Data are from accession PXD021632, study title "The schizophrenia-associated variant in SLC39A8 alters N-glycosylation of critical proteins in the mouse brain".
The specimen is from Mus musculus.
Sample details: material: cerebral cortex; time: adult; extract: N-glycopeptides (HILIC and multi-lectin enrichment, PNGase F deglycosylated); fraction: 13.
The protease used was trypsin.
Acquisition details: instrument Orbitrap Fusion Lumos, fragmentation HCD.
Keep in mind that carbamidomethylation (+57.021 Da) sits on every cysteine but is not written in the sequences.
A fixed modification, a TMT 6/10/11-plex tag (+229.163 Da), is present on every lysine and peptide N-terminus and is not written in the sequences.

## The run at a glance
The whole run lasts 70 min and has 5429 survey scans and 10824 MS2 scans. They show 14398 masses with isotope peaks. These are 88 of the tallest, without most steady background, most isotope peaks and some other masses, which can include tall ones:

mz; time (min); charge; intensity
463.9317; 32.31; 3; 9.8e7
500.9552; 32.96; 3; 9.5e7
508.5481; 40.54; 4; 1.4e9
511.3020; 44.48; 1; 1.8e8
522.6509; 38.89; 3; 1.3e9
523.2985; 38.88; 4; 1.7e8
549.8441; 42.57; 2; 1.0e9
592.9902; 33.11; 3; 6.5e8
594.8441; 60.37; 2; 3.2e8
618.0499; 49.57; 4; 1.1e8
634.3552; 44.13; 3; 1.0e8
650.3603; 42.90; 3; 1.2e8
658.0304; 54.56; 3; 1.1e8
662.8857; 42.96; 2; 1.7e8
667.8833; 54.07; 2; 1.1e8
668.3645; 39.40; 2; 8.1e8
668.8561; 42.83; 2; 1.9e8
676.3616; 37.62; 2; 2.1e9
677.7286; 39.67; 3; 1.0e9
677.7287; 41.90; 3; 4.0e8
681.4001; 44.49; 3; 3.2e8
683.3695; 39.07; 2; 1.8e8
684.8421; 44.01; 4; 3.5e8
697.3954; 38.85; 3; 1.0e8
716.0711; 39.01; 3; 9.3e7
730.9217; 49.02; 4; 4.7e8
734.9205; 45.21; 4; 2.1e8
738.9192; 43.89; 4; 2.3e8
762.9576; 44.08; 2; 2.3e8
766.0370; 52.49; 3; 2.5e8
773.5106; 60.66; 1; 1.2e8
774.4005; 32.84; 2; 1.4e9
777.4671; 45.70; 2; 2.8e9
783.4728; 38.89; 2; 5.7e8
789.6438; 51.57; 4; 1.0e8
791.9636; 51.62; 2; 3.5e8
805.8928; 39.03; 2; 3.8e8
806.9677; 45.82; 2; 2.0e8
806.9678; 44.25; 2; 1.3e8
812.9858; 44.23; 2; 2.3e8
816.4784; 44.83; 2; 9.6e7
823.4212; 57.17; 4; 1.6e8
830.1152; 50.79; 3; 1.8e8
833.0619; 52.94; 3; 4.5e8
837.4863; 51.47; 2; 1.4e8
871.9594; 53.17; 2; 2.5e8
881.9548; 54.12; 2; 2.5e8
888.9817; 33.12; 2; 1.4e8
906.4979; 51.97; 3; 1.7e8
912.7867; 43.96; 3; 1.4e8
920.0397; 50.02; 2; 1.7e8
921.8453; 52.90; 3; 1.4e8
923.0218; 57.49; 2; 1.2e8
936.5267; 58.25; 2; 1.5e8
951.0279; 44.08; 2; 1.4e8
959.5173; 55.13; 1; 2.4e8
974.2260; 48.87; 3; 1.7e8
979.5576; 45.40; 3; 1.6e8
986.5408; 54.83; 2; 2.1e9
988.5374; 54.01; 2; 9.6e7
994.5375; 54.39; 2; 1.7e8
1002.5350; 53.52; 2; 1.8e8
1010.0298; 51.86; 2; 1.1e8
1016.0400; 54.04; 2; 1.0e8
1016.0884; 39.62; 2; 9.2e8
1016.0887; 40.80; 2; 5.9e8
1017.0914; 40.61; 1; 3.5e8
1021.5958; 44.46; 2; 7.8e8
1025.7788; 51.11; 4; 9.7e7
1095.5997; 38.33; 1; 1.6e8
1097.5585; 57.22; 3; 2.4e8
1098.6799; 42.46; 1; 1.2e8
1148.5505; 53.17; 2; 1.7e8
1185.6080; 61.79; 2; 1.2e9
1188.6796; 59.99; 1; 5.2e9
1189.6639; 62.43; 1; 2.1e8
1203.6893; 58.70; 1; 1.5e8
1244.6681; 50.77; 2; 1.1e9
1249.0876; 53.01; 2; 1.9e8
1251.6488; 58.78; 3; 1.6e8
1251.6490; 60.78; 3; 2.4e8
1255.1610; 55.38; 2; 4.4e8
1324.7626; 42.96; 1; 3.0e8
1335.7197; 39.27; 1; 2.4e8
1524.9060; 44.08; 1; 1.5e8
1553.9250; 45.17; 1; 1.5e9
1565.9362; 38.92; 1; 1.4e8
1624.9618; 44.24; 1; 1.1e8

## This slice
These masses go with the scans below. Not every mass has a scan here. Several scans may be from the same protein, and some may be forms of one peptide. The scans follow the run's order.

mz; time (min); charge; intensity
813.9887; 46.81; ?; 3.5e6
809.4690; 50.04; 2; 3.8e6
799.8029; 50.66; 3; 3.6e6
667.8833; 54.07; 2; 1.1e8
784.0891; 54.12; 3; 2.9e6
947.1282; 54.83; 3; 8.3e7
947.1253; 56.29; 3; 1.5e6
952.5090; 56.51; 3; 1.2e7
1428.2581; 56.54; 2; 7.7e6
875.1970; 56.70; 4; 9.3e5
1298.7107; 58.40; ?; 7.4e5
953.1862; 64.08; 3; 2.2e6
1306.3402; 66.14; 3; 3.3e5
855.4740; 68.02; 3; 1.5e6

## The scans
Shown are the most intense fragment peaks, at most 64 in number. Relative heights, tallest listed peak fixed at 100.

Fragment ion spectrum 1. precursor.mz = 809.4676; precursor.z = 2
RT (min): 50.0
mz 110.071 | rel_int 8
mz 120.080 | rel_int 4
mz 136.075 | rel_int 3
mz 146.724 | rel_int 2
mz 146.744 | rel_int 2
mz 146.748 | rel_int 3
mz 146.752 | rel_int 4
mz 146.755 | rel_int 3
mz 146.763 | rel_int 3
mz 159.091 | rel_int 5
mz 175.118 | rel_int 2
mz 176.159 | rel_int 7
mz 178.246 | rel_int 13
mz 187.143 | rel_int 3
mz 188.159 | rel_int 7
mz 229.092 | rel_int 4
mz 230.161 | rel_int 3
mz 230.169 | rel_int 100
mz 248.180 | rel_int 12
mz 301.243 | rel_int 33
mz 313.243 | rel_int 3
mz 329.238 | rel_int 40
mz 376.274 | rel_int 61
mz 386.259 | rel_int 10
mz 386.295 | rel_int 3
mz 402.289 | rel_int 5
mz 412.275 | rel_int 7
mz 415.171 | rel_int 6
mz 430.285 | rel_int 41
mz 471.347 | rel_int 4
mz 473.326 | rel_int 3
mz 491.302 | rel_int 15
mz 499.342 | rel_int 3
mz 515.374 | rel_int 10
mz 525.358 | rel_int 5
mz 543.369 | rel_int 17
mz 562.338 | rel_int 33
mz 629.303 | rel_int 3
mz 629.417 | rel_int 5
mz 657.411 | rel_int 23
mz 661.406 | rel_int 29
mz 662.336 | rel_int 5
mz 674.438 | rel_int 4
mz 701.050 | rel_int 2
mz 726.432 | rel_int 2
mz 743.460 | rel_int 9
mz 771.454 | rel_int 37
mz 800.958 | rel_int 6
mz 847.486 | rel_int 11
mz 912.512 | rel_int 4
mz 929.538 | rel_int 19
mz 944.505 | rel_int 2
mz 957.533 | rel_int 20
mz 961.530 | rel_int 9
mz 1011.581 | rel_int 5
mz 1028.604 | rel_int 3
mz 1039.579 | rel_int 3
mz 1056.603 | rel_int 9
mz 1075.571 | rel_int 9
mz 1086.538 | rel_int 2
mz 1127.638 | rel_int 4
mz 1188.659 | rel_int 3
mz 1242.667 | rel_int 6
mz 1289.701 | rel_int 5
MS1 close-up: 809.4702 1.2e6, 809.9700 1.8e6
ID: VTINNWVAN[Deamidated]K
Confidence: very strong
Source protein: Antithrombin-III (Serpinc1, P32261)
Peak labels:
230.169 whole tag
376.274 y1
430.285 b2
329.238 b1
771.454 b5
301.243 a1
562.338 y3
661.406 y4
657.411 b4
957.533 b6
929.538 a6
543.369 b3
491.302 y2
847.486 y5
515.374 a3
743.460 a5
961.530 y6
1056.603 b7
1075.571 y7
412.275 b2-18
1242.667 b9
800.958 precursor-17^2
415.171 NNW internal
525.358 b3-18
629.417 a4
159.091 imm(W)
402.289 a2
1289.701 y9
229.092 NN internal
1127.638 b8
1028.604 a7
1188.659 y8
1039.579 b7-17
944.505 y6-17

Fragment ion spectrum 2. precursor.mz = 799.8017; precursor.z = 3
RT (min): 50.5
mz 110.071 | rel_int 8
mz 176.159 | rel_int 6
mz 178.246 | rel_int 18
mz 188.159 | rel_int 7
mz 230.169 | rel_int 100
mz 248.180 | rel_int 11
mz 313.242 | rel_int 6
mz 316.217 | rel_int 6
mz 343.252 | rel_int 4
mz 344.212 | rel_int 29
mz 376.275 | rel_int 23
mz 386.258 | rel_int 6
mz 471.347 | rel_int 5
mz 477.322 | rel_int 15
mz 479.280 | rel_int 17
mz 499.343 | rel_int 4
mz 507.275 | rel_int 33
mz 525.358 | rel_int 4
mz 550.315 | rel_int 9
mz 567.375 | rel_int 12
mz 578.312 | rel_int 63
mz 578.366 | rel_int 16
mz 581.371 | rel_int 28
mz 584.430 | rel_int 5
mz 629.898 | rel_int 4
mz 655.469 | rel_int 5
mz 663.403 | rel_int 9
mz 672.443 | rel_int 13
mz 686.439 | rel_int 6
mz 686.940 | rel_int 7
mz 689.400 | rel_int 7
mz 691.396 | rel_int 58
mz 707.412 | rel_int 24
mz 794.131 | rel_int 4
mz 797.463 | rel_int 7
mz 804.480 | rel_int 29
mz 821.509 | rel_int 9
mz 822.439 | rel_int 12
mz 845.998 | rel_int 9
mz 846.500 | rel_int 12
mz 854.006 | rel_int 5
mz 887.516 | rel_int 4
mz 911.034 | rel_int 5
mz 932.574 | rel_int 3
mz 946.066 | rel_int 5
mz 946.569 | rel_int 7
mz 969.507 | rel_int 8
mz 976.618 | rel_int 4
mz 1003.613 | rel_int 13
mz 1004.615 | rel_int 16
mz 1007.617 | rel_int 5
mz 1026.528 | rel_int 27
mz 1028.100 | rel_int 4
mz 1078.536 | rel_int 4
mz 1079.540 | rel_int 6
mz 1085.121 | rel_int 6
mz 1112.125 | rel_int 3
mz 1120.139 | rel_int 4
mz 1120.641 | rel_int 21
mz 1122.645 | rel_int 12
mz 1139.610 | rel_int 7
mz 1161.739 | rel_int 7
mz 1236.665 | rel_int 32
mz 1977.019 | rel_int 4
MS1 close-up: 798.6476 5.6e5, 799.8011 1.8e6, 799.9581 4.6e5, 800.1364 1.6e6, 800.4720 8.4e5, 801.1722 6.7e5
ID: NYAIIKPIGFN[Deamidated]ETTK
Confidence: very strong
Source protein: Integrin beta-8 (Itgb8, Q0VBD0)
Peak labels:
230.169 whole tag
578.312 b3
691.396 b4
507.275 b2
1236.665 y9
804.480 b5
344.212 b1
581.371 b6^2
1026.528 y7
707.412 y4
376.275 y1
479.280 a2
578.366 y3
477.322 y2
822.439 y5
846.500 b11^2 M+1
550.315 a3
663.403 a4
845.998 b11^2
969.507 y6
1161.739 b6
689.400 y4-18
797.463 y10^2
686.940 b8^2 M+1
1139.610 y8
946.569 y13^2 M+1
316.217 a1
686.439 b8^2
655.469 AIIK internal
854.006 y11^2
471.347 IK internal
946.066 y13^2
584.430 IIK internal
629.898 b7^2
794.131 precursor-17^3

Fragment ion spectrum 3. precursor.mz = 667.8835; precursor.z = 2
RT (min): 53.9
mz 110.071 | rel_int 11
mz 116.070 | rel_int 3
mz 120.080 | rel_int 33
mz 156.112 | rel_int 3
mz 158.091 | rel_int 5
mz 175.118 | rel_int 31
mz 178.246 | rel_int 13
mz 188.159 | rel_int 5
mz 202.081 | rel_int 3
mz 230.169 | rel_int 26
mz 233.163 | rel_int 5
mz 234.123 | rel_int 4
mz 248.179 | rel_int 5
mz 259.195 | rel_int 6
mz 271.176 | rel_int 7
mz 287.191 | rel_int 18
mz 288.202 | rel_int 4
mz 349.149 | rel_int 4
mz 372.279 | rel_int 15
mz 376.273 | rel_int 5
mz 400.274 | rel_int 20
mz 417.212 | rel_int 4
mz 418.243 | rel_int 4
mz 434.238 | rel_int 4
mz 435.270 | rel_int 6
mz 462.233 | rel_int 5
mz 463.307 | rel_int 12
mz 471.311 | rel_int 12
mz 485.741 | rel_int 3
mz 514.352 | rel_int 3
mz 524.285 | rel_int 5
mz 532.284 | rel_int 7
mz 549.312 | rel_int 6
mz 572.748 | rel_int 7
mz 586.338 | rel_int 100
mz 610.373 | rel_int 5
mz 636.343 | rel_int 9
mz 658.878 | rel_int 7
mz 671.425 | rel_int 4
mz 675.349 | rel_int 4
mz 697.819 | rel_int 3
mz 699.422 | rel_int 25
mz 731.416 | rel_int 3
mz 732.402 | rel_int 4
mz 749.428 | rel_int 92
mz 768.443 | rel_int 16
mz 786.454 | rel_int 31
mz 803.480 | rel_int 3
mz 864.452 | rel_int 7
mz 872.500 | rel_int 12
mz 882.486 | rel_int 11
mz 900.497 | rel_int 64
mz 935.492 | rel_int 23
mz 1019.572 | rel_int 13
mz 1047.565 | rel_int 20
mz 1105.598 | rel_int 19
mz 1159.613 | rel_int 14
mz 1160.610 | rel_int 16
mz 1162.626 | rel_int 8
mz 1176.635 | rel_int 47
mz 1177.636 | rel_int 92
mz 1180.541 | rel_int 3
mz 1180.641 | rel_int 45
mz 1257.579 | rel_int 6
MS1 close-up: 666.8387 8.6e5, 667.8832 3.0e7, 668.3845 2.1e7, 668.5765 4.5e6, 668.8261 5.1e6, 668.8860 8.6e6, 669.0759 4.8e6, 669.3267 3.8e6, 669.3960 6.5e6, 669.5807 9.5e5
ID: GIAN[Deamidated]LSNFIR
Confidence: very strong
Source protein: Tyrosine-protein phosphatase non-receptor type substrate 1 (Sirpa, P97797)
Peak labels:
586.338 b4
749.428 y6
900.497 b7
120.080 imm(F)
786.454 b6
175.118 y1
230.169 whole tag
699.422 b5
935.492 y8
1047.565 b8
400.274 b2
287.191 b1
768.443 b6-18
372.279 a2
1019.572 a8
471.311 b3
872.500 a7
882.486 b7-18
636.343 y5
864.452 y7
658.878 precursor-18^2
271.176 y2-17
532.284 y4-17
435.270 y3
549.312 y4
259.195 a1
158.091 y1-17
462.233 LSNF internal
349.149 SNF internal
418.243 y3-17
671.425 a5
732.402 y6-17
288.202 y2
202.081 SN internal
731.416 y6-18

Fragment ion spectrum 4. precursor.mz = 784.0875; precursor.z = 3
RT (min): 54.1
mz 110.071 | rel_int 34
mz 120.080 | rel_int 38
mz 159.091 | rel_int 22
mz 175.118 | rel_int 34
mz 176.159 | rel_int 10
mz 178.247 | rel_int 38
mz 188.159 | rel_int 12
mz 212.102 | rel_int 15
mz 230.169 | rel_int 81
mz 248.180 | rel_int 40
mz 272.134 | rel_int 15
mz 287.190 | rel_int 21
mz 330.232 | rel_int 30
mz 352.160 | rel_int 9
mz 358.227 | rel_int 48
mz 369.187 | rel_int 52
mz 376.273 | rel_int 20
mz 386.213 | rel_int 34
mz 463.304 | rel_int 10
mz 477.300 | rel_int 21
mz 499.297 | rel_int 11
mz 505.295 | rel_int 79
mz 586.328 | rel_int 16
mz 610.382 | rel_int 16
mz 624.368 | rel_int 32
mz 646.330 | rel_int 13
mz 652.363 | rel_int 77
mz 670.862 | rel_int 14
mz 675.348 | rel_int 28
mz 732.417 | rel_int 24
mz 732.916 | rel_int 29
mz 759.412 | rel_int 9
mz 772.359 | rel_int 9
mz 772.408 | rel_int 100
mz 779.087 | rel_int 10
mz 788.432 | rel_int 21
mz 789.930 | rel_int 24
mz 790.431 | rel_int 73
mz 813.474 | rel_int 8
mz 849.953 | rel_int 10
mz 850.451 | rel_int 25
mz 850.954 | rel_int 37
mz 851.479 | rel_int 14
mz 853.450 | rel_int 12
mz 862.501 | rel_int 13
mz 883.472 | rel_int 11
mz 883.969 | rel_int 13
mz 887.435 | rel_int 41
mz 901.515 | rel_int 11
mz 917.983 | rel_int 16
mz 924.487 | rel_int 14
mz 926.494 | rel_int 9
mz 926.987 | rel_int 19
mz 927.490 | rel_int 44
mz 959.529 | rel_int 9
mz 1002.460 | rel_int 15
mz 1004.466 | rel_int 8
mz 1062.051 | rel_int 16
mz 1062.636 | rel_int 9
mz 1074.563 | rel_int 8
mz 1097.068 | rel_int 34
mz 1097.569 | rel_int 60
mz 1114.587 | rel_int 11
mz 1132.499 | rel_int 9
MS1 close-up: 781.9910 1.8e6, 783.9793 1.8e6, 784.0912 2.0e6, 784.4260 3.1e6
ID: GAFFPLKEDN[Deamidated]WSLPNR
Confidence: very strong
Source protein: Phospholipid transfer protein (Pltp, P55065)
Peak labels:
772.408 y6
230.169 whole tag
505.295 b3
652.363 b4
369.187 y3-17
358.227 b2
927.490 PLKEDN[Deamidated] internal
887.435 y7
120.080 imm(F)
175.118 y1
386.213 y3
624.368 a4
330.232 a2
732.916 b9^2 M+1
789.930 b10^2
732.417 b9^2
159.091 imm(W)
477.300 a3
287.190 b1
586.328 y5
610.382 b7^2
1002.460 y8
272.134 y2-17
212.102 PN internal
862.501 b6
499.297 y4
849.953 y12^2

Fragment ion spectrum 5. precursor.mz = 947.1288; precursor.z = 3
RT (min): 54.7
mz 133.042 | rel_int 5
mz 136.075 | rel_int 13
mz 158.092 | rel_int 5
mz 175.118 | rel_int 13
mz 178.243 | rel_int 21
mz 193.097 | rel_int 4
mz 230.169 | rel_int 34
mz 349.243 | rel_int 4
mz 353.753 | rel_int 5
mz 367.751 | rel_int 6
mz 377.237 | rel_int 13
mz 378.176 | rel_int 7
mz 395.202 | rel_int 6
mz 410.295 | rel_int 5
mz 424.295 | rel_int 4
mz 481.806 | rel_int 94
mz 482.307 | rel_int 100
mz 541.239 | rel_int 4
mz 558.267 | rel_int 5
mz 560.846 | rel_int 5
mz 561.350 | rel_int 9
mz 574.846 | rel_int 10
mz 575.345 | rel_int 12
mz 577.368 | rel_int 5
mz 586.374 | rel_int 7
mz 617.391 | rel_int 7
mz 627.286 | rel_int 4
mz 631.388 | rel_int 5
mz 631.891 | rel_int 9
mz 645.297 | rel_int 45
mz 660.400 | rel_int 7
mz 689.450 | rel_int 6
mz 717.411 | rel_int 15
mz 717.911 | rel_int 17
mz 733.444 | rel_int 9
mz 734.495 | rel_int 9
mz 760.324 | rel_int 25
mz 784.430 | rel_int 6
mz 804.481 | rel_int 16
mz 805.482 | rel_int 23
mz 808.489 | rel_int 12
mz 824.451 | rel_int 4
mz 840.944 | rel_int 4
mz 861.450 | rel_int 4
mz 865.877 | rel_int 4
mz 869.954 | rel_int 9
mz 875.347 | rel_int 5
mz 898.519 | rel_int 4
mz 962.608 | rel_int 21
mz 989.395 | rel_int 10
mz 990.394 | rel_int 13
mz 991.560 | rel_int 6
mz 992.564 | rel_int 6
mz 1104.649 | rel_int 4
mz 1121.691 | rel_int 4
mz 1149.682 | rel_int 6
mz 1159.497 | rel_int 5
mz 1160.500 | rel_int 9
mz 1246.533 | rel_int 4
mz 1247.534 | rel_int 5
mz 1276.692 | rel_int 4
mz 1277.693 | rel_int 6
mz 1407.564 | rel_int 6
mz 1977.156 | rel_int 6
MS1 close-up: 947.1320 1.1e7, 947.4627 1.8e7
ID: FKLDWLGN[Deamidated]CSGLNDDSYGYR
Confidence: moderate
Source protein: Sodium/potassium-transporting ATPase subunit beta-1 (Atp1b1, P14094), if the peptide is right
Peak labels:
482.307 b4^2 M+1
481.806 b4^2
645.297 y5
230.169 whole tag
760.324 y6
962.608 b4
717.911 b8^2 M+1
717.411 b8^2
136.075 imm(Y)
377.237 b1
175.118 y1
575.345 b5^2 M+1
574.846 b5^2
989.395 y8
734.495 b2
378.176 y3-17
586.374 KLD internal
367.751 b2^2
395.202 y3
631.388 b6^2
133.042 imm(C(cam))
1247.534 y11 M+1
558.267 y4
1159.497 y10
875.347 y7
158.092 y1-17
627.286 y5-18
424.295 b3^2
541.239 y4-17
840.944 b10^2
1246.533 y11
349.243 a1

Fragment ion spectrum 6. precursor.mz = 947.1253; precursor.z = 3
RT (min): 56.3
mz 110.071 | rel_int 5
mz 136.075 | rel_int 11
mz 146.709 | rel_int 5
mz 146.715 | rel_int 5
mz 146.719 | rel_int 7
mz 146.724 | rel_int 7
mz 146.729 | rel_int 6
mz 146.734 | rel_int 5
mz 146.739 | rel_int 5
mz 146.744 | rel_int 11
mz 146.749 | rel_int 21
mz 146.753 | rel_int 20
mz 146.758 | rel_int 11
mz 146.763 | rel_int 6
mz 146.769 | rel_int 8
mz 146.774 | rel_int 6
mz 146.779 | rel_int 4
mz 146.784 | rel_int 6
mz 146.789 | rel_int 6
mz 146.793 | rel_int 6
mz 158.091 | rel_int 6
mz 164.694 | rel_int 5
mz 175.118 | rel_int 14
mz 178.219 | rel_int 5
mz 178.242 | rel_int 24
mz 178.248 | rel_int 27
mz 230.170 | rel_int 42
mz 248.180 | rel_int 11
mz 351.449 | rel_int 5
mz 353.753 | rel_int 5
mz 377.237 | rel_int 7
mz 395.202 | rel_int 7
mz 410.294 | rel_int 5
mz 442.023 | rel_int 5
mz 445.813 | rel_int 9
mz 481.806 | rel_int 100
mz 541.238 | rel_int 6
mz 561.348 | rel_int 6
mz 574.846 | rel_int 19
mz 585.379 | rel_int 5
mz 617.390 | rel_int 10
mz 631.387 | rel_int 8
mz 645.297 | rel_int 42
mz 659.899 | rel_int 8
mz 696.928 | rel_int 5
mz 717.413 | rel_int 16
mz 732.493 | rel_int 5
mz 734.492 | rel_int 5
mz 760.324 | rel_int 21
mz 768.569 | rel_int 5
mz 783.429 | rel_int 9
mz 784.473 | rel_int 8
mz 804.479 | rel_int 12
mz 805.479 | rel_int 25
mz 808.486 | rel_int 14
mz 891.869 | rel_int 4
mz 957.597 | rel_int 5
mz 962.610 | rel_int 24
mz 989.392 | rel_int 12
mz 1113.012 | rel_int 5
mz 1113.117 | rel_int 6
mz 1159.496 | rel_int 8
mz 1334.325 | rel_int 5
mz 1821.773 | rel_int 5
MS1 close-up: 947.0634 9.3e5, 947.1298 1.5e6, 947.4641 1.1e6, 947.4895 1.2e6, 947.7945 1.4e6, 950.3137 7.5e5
ID: FKLDWLGN[Deamidated]CSGLNDDSYGYR
Confidence: strong
Source protein: Sodium/potassium-transporting ATPase subunit beta-1 (Atp1b1, P14094)
Peak labels:
481.806 b4^2
230.170 whole tag
645.297 y5
962.610 b4
760.324 y6
574.846 b5^2
717.413 b8^2
175.118 y1
989.392 y8
136.075 imm(Y)
631.387 b6^2
659.899 b7^2
1159.496 y10
377.237 b1
395.202 y3
158.091 y1-17
541.238 y4-17
734.492 b2

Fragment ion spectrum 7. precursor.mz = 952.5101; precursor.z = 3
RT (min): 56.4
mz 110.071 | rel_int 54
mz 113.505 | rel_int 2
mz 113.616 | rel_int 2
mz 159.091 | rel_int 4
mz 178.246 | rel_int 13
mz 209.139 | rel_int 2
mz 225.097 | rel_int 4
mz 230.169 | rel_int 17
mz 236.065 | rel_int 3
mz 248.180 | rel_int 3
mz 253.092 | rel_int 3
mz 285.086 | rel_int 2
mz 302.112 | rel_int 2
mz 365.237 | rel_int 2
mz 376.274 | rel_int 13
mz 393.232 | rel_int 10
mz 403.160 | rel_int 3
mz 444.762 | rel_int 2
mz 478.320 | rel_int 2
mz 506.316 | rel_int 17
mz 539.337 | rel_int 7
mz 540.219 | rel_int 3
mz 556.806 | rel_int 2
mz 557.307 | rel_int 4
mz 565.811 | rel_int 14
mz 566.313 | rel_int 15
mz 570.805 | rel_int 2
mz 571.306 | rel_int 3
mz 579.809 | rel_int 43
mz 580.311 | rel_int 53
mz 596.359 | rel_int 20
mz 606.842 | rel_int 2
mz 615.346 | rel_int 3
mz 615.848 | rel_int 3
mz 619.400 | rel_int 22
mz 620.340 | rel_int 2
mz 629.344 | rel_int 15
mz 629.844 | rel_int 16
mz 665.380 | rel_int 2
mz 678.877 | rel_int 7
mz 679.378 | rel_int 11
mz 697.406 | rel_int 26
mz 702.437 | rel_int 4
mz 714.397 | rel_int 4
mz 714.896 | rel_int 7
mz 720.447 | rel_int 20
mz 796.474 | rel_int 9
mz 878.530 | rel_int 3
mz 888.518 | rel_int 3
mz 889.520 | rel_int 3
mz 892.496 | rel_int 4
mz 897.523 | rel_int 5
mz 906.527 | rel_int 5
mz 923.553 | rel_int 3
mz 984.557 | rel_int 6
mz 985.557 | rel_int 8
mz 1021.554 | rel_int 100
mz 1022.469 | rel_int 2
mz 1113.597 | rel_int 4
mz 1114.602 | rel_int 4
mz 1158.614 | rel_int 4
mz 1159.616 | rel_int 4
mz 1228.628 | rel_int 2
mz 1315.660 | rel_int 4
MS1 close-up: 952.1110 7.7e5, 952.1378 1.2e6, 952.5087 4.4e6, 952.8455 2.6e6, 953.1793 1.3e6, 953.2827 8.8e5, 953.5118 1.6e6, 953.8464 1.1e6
ID: YIITWDHVVALSN[Deamidated]ESTVTGYK
Confidence: strong
Source protein: Contactin-1 (Cntn1, P12960)
Peak labels:
1021.554 b6
110.071 imm(H)
580.311 b7^2 M+1
579.809 b7^2
697.406 y4
619.400 b3
720.447 b4
596.359 y3
230.169 whole tag
506.316 b2
629.844 b8^2 M+1
629.344 b8^2
376.274 y1
679.378 b9^2 M+1
393.232 b1
796.474 y5
539.337 y2
678.877 b9^2
714.896 b10^2 M+1
984.557 y7
897.523 y6
906.527 b5
1114.602 y8 M+1
714.397 b10^2
1159.616 b7 M+1
702.437 b4-18
159.091 imm(W)
1113.597 y8
1158.614 b7
225.097 DH-28 internal
1315.660 y10
557.307 y8^2
889.520 b5-18 M+1
253.092 DH internal
403.160 TWD internal
878.530 a5
888.518 b5-18
540.219 TWDH internal
571.306 b7-18^2 M+1
365.237 a1
570.805 b7-18^2
478.320 a2
1228.628 y9
302.112 WD internal
620.340 b8-18^2

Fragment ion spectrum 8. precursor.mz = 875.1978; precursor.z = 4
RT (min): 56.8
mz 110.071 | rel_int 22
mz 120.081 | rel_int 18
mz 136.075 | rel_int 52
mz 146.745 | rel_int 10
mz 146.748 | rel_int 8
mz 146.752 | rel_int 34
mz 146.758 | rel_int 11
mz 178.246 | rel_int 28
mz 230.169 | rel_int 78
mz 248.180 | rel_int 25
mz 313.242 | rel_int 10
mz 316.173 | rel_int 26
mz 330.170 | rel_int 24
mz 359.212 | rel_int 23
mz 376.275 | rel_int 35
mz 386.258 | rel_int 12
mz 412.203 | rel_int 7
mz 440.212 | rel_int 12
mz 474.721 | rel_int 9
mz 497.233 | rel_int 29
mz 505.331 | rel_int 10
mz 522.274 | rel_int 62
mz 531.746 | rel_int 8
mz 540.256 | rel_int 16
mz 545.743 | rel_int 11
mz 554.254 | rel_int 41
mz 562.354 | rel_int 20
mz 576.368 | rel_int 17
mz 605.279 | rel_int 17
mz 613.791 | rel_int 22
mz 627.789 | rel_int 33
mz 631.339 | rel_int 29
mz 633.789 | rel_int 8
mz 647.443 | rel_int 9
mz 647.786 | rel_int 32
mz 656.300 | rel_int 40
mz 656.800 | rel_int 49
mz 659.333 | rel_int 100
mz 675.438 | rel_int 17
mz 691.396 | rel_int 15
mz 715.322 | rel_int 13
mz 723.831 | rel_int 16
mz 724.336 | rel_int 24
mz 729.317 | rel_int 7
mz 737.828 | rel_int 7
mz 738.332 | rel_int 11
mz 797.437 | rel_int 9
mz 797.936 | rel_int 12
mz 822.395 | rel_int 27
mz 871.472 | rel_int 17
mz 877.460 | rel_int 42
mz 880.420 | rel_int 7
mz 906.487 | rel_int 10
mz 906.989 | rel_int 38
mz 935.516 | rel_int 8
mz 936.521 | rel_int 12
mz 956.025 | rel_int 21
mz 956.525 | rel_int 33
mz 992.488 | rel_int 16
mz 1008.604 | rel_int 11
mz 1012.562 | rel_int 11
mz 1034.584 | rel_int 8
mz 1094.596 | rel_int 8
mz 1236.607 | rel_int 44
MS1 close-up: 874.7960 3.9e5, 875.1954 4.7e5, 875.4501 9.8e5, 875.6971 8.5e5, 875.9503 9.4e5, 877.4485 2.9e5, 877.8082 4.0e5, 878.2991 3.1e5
ID: EYHYGNNFGYIVAFKPFDGEEWK
Confidence: very strong
Source protein: Contactin-1 (Cntn1, P12960)
Peak labels:
659.333 b3
230.169 whole tag
522.274 b2
136.075 imm(Y)
656.800 b9^2 M+1
1236.607 y8
877.460 y5
554.254 b7^2
656.300 b9^2
376.275 y1
956.525 y12^2 M+1
627.789 b8^2
647.786 b9-17^2
497.233 b6^2
631.339 a3
822.395 b4
330.170 b3^2
359.212 b1
110.071 imm(H)
956.025 y12^2
562.354 y2
120.081 imm(F)
576.368 AFK internal
675.438 VAFK internal
992.488 y6
691.396 y3
797.936 y9^2 M+1
440.212 b5^2
738.332 b10^2 M+1
545.743 b7-17^2
1012.562 y13^2
906.487 y11^2
505.331 FK internal
797.437 y9^2
737.828 b10^2
729.317 b10-17^2

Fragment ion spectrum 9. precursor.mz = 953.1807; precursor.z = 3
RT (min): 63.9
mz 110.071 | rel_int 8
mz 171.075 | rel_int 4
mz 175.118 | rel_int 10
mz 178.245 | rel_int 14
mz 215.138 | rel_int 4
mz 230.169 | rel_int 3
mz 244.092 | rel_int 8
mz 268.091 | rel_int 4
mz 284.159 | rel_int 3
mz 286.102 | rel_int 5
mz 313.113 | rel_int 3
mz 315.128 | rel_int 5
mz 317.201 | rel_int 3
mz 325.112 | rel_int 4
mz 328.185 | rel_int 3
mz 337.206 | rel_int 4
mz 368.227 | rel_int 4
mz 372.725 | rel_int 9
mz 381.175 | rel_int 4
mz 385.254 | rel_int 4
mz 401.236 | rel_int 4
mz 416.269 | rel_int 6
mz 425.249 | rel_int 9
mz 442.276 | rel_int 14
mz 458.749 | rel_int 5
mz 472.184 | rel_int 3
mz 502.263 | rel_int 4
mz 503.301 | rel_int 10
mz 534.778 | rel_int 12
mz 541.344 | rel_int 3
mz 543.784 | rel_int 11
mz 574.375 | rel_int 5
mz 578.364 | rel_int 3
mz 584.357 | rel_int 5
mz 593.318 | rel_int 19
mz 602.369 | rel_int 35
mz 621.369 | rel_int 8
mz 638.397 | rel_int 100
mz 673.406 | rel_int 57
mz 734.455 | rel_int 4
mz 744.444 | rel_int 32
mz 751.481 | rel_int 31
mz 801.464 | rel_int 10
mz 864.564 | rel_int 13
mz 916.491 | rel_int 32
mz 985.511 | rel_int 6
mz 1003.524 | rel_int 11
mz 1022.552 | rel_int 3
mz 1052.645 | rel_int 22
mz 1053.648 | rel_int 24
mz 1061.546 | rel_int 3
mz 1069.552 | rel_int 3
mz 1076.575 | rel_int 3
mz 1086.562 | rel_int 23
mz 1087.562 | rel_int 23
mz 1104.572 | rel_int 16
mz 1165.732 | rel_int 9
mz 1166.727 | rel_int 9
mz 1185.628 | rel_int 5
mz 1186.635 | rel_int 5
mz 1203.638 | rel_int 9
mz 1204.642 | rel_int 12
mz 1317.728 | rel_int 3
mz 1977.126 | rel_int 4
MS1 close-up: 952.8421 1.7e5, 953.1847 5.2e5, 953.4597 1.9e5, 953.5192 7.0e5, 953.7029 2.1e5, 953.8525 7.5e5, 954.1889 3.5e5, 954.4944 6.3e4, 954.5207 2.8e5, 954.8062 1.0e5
ID: SVSVAAGDSTVLN[Deamidated]CTLTSLLPVGPIR
Confidence: moderate
Other contenders: SVSVAAGDSTVLNCTLTSLLPVGPIR as its M+1 isotope (very weak)
Either deamidation, or the instrument picked a heavier isotope.
Source protein: Tyrosine-protein phosphatase non-receptor type substrate 1 (Sirpa, P97797)
Peak labels under the best match:
638.397 y6
673.406 b5
602.369 b4
916.491 b8
744.444 b6
751.481 y7
1053.648 y10 M+1
1087.562 b10-18 M+1
1086.562 b10-18
1052.645 y10
1104.572 b10
442.276 y4
864.564 y8
1204.642 b11 M+1
1003.524 b9
503.301 b3
801.464 b7
175.118 y1
1203.638 b11
425.249 y4-17
1166.727 y11 M+1
1165.732 y11
244.092 AGD internal
621.369 y6-17
985.511 b9-18
416.269 b2
1186.635 b11-18 M+1
315.128 AAGD internal
574.375 a4
1185.628 b11-18
584.357 b4-18
401.236 STVL internal
734.455 y7-17
385.254 y3
368.227 y3-17
215.138 TL internal
1076.575 a10
541.344 y5
230.169 whole tag
317.201 b1
328.185 VLN[Deamidated] internal

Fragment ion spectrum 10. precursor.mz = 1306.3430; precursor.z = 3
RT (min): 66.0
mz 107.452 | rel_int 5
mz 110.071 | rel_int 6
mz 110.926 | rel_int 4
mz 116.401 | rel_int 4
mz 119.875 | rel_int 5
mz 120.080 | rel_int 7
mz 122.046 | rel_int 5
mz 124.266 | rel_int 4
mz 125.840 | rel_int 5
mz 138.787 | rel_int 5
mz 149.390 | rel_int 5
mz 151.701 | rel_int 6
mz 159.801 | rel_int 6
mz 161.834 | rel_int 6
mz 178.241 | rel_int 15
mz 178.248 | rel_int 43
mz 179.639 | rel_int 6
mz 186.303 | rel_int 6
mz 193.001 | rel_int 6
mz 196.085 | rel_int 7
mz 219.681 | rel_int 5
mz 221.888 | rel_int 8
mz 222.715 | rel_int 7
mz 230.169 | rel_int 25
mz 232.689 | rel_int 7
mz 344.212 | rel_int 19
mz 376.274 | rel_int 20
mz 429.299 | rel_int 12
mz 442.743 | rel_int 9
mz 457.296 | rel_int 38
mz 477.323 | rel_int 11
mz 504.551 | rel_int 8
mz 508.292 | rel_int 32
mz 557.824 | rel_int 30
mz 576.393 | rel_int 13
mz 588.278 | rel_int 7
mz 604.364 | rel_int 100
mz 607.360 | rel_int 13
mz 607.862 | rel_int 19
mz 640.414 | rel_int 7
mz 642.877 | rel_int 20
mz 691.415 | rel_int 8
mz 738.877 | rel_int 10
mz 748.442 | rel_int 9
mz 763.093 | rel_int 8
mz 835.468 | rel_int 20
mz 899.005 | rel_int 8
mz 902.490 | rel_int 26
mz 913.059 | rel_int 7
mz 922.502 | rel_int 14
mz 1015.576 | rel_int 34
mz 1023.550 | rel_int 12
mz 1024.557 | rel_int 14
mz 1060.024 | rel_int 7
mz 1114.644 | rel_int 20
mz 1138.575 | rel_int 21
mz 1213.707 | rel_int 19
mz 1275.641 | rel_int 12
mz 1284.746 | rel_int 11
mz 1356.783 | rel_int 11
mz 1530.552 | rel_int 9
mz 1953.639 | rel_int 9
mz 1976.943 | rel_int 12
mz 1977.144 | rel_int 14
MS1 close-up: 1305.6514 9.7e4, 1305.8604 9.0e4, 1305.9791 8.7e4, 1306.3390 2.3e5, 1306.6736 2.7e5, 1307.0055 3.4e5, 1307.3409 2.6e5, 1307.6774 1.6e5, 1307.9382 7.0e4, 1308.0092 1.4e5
ID: NLFPSNLVVAAFTTSATDYTVVTHN[Deamidated]TSSGN[Deamidated]VTK
Confidence: very strong
Source protein: Neutral amino acid transporter A (Slc1a4, O35874)
Peak labels:
604.364 b3
457.296 b2
1015.576 b7
902.490 b6
230.169 whole tag
1138.575 y9
1114.644 b8
376.274 y1
835.468 y6
1213.707 b9
344.212 b1
922.502 y7
1024.557 y8 M+1
576.393 y3
1275.641 y10
429.299 a2
1023.550 y8
1284.746 b10
477.323 y2
748.442 y5
691.415 y4
120.080 imm(F)
110.071 imm(H)

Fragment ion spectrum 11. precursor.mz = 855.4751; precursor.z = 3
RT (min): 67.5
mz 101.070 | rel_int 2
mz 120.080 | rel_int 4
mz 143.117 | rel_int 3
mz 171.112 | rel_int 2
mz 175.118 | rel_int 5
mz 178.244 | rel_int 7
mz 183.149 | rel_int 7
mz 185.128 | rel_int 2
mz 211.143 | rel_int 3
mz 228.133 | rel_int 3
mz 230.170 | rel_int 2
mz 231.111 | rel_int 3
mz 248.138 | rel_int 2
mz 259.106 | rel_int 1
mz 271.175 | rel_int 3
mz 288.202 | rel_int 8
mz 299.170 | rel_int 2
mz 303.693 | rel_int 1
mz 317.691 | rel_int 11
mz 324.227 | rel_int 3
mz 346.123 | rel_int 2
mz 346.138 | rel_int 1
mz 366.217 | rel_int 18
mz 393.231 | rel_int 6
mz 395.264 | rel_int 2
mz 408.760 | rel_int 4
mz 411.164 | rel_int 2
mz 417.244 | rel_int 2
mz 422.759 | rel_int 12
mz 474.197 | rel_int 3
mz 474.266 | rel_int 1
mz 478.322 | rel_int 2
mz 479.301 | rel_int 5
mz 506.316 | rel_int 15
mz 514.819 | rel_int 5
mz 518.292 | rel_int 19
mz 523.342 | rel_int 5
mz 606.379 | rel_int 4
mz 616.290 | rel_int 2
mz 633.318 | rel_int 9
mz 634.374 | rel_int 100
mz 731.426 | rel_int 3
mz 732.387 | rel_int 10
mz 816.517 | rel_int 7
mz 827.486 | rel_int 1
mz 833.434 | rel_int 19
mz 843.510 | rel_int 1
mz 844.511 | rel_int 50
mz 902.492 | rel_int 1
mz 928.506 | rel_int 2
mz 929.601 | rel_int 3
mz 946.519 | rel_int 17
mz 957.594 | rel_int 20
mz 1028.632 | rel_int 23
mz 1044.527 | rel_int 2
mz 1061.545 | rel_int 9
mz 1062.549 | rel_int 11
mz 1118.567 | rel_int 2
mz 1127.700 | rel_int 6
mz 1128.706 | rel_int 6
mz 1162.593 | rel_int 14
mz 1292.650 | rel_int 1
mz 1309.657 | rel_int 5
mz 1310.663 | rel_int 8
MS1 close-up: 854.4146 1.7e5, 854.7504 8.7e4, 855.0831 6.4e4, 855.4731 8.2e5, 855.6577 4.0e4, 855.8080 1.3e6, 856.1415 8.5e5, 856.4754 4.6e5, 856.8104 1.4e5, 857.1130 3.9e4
ID: YLQPLLAVQFTN[Deamidated]LTVDTEIR
Confidence: very strong
Source protein: Sodium/potassium-transporting ATPase subunit beta-1 (Atp1b1, P14094)
Peak labels:
634.374 b3
844.511 b5
1028.632 b7
957.594 b6
833.434 y7
518.292 y4
946.519 y8
506.316 b2
1162.593 y10
1062.549 y9 M+1
732.387 y6
633.318 y5
1061.545 y9
288.202 y2
1310.663 y11 M+1
183.149 PL-28 internal
816.517 a5
1128.706 b8 M+1
393.231 b1
1127.700 b8
175.118 y1
1309.657 y11
120.080 imm(F)
606.379 a3
228.133 VQ internal
731.426 b4
324.227 PLL internal
143.117 AV-28 internal
929.601 a6
271.175 y2-17
211.143 PL internal
101.070 imm(Q)
395.264 PLLA internal
928.506 y8-18
299.170 AVQ internal
171.112 AV internal
230.170 whole tag
417.244 y3
478.322 a2
185.128 LA internal
1044.527 y9-17
616.290 y5-17
346.123 DTE internal
827.486 b5-17

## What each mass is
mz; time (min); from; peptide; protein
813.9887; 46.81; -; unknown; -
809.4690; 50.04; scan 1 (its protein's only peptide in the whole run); VTINNWVAN[Deamidated]K; Serpinc1 (rests on one peptide)
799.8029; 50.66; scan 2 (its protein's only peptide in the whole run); NYAIIKPIGFN[Deamidated]ETTK; Itgb8 (rests on one peptide)
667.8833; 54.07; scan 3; GIAN[Deamidated]LSNFIR; Sirpa
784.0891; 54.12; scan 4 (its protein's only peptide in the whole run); GAFFPLKEDN[Deamidated]WSLPNR; Pltp (rests on one peptide)
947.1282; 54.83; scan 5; FKLDWLGN[Deamidated]CSGLNDDSYGYR (uncertain); Atp1b1, if the peptide is right
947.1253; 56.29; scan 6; FKLDWLGN[Deamidated]CSGLNDDSYGYR; Atp1b1
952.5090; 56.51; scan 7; YIITWDHVVALSN[Deamidated]ESTVTGYK; Cntn1
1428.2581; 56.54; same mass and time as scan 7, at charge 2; YIITWDHVVALSN[Deamidated]ESTVTGYK; Cntn1
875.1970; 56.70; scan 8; EYHYGNNFGYIVAFKPFDGEEWK; Cntn1
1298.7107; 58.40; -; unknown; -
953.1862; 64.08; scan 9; SVSVAAGDSTVLN[Deamidated]CTLTSLLPVGPIR (uncertain); Sirpa
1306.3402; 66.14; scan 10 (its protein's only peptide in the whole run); NLFPSNLVVAAFTTSATDYTVVTHN[Deamidated]TSSGN[Deamidated]VTK; Slc1a4 (rests on one peptide)
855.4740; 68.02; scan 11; YLQPLLAVQFTN[Deamidated]LTVDTEIR; Atp1b1

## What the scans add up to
- Scans 3 and 9: 2 peptides of Tyrosine-protein phosphatase non-receptor type substrate 1 (Sirpa, P97797). These scans cover residues 42-67 and 243-252 of its 513 residues.
- Scans 6 and 11: 2 peptides of Sodium/potassium-transporting ATPase subunit beta-1 (Atp1b1, P14094). These scans cover residues 151-170 and 255-274 of its 304 residues. Scan 5 may belong here too.
- Scans 7 and 8: 2 peptides of Contactin-1 (Cntn1, P12960). These scans cover residues 735-757 and 923-943 of its 1020 residues.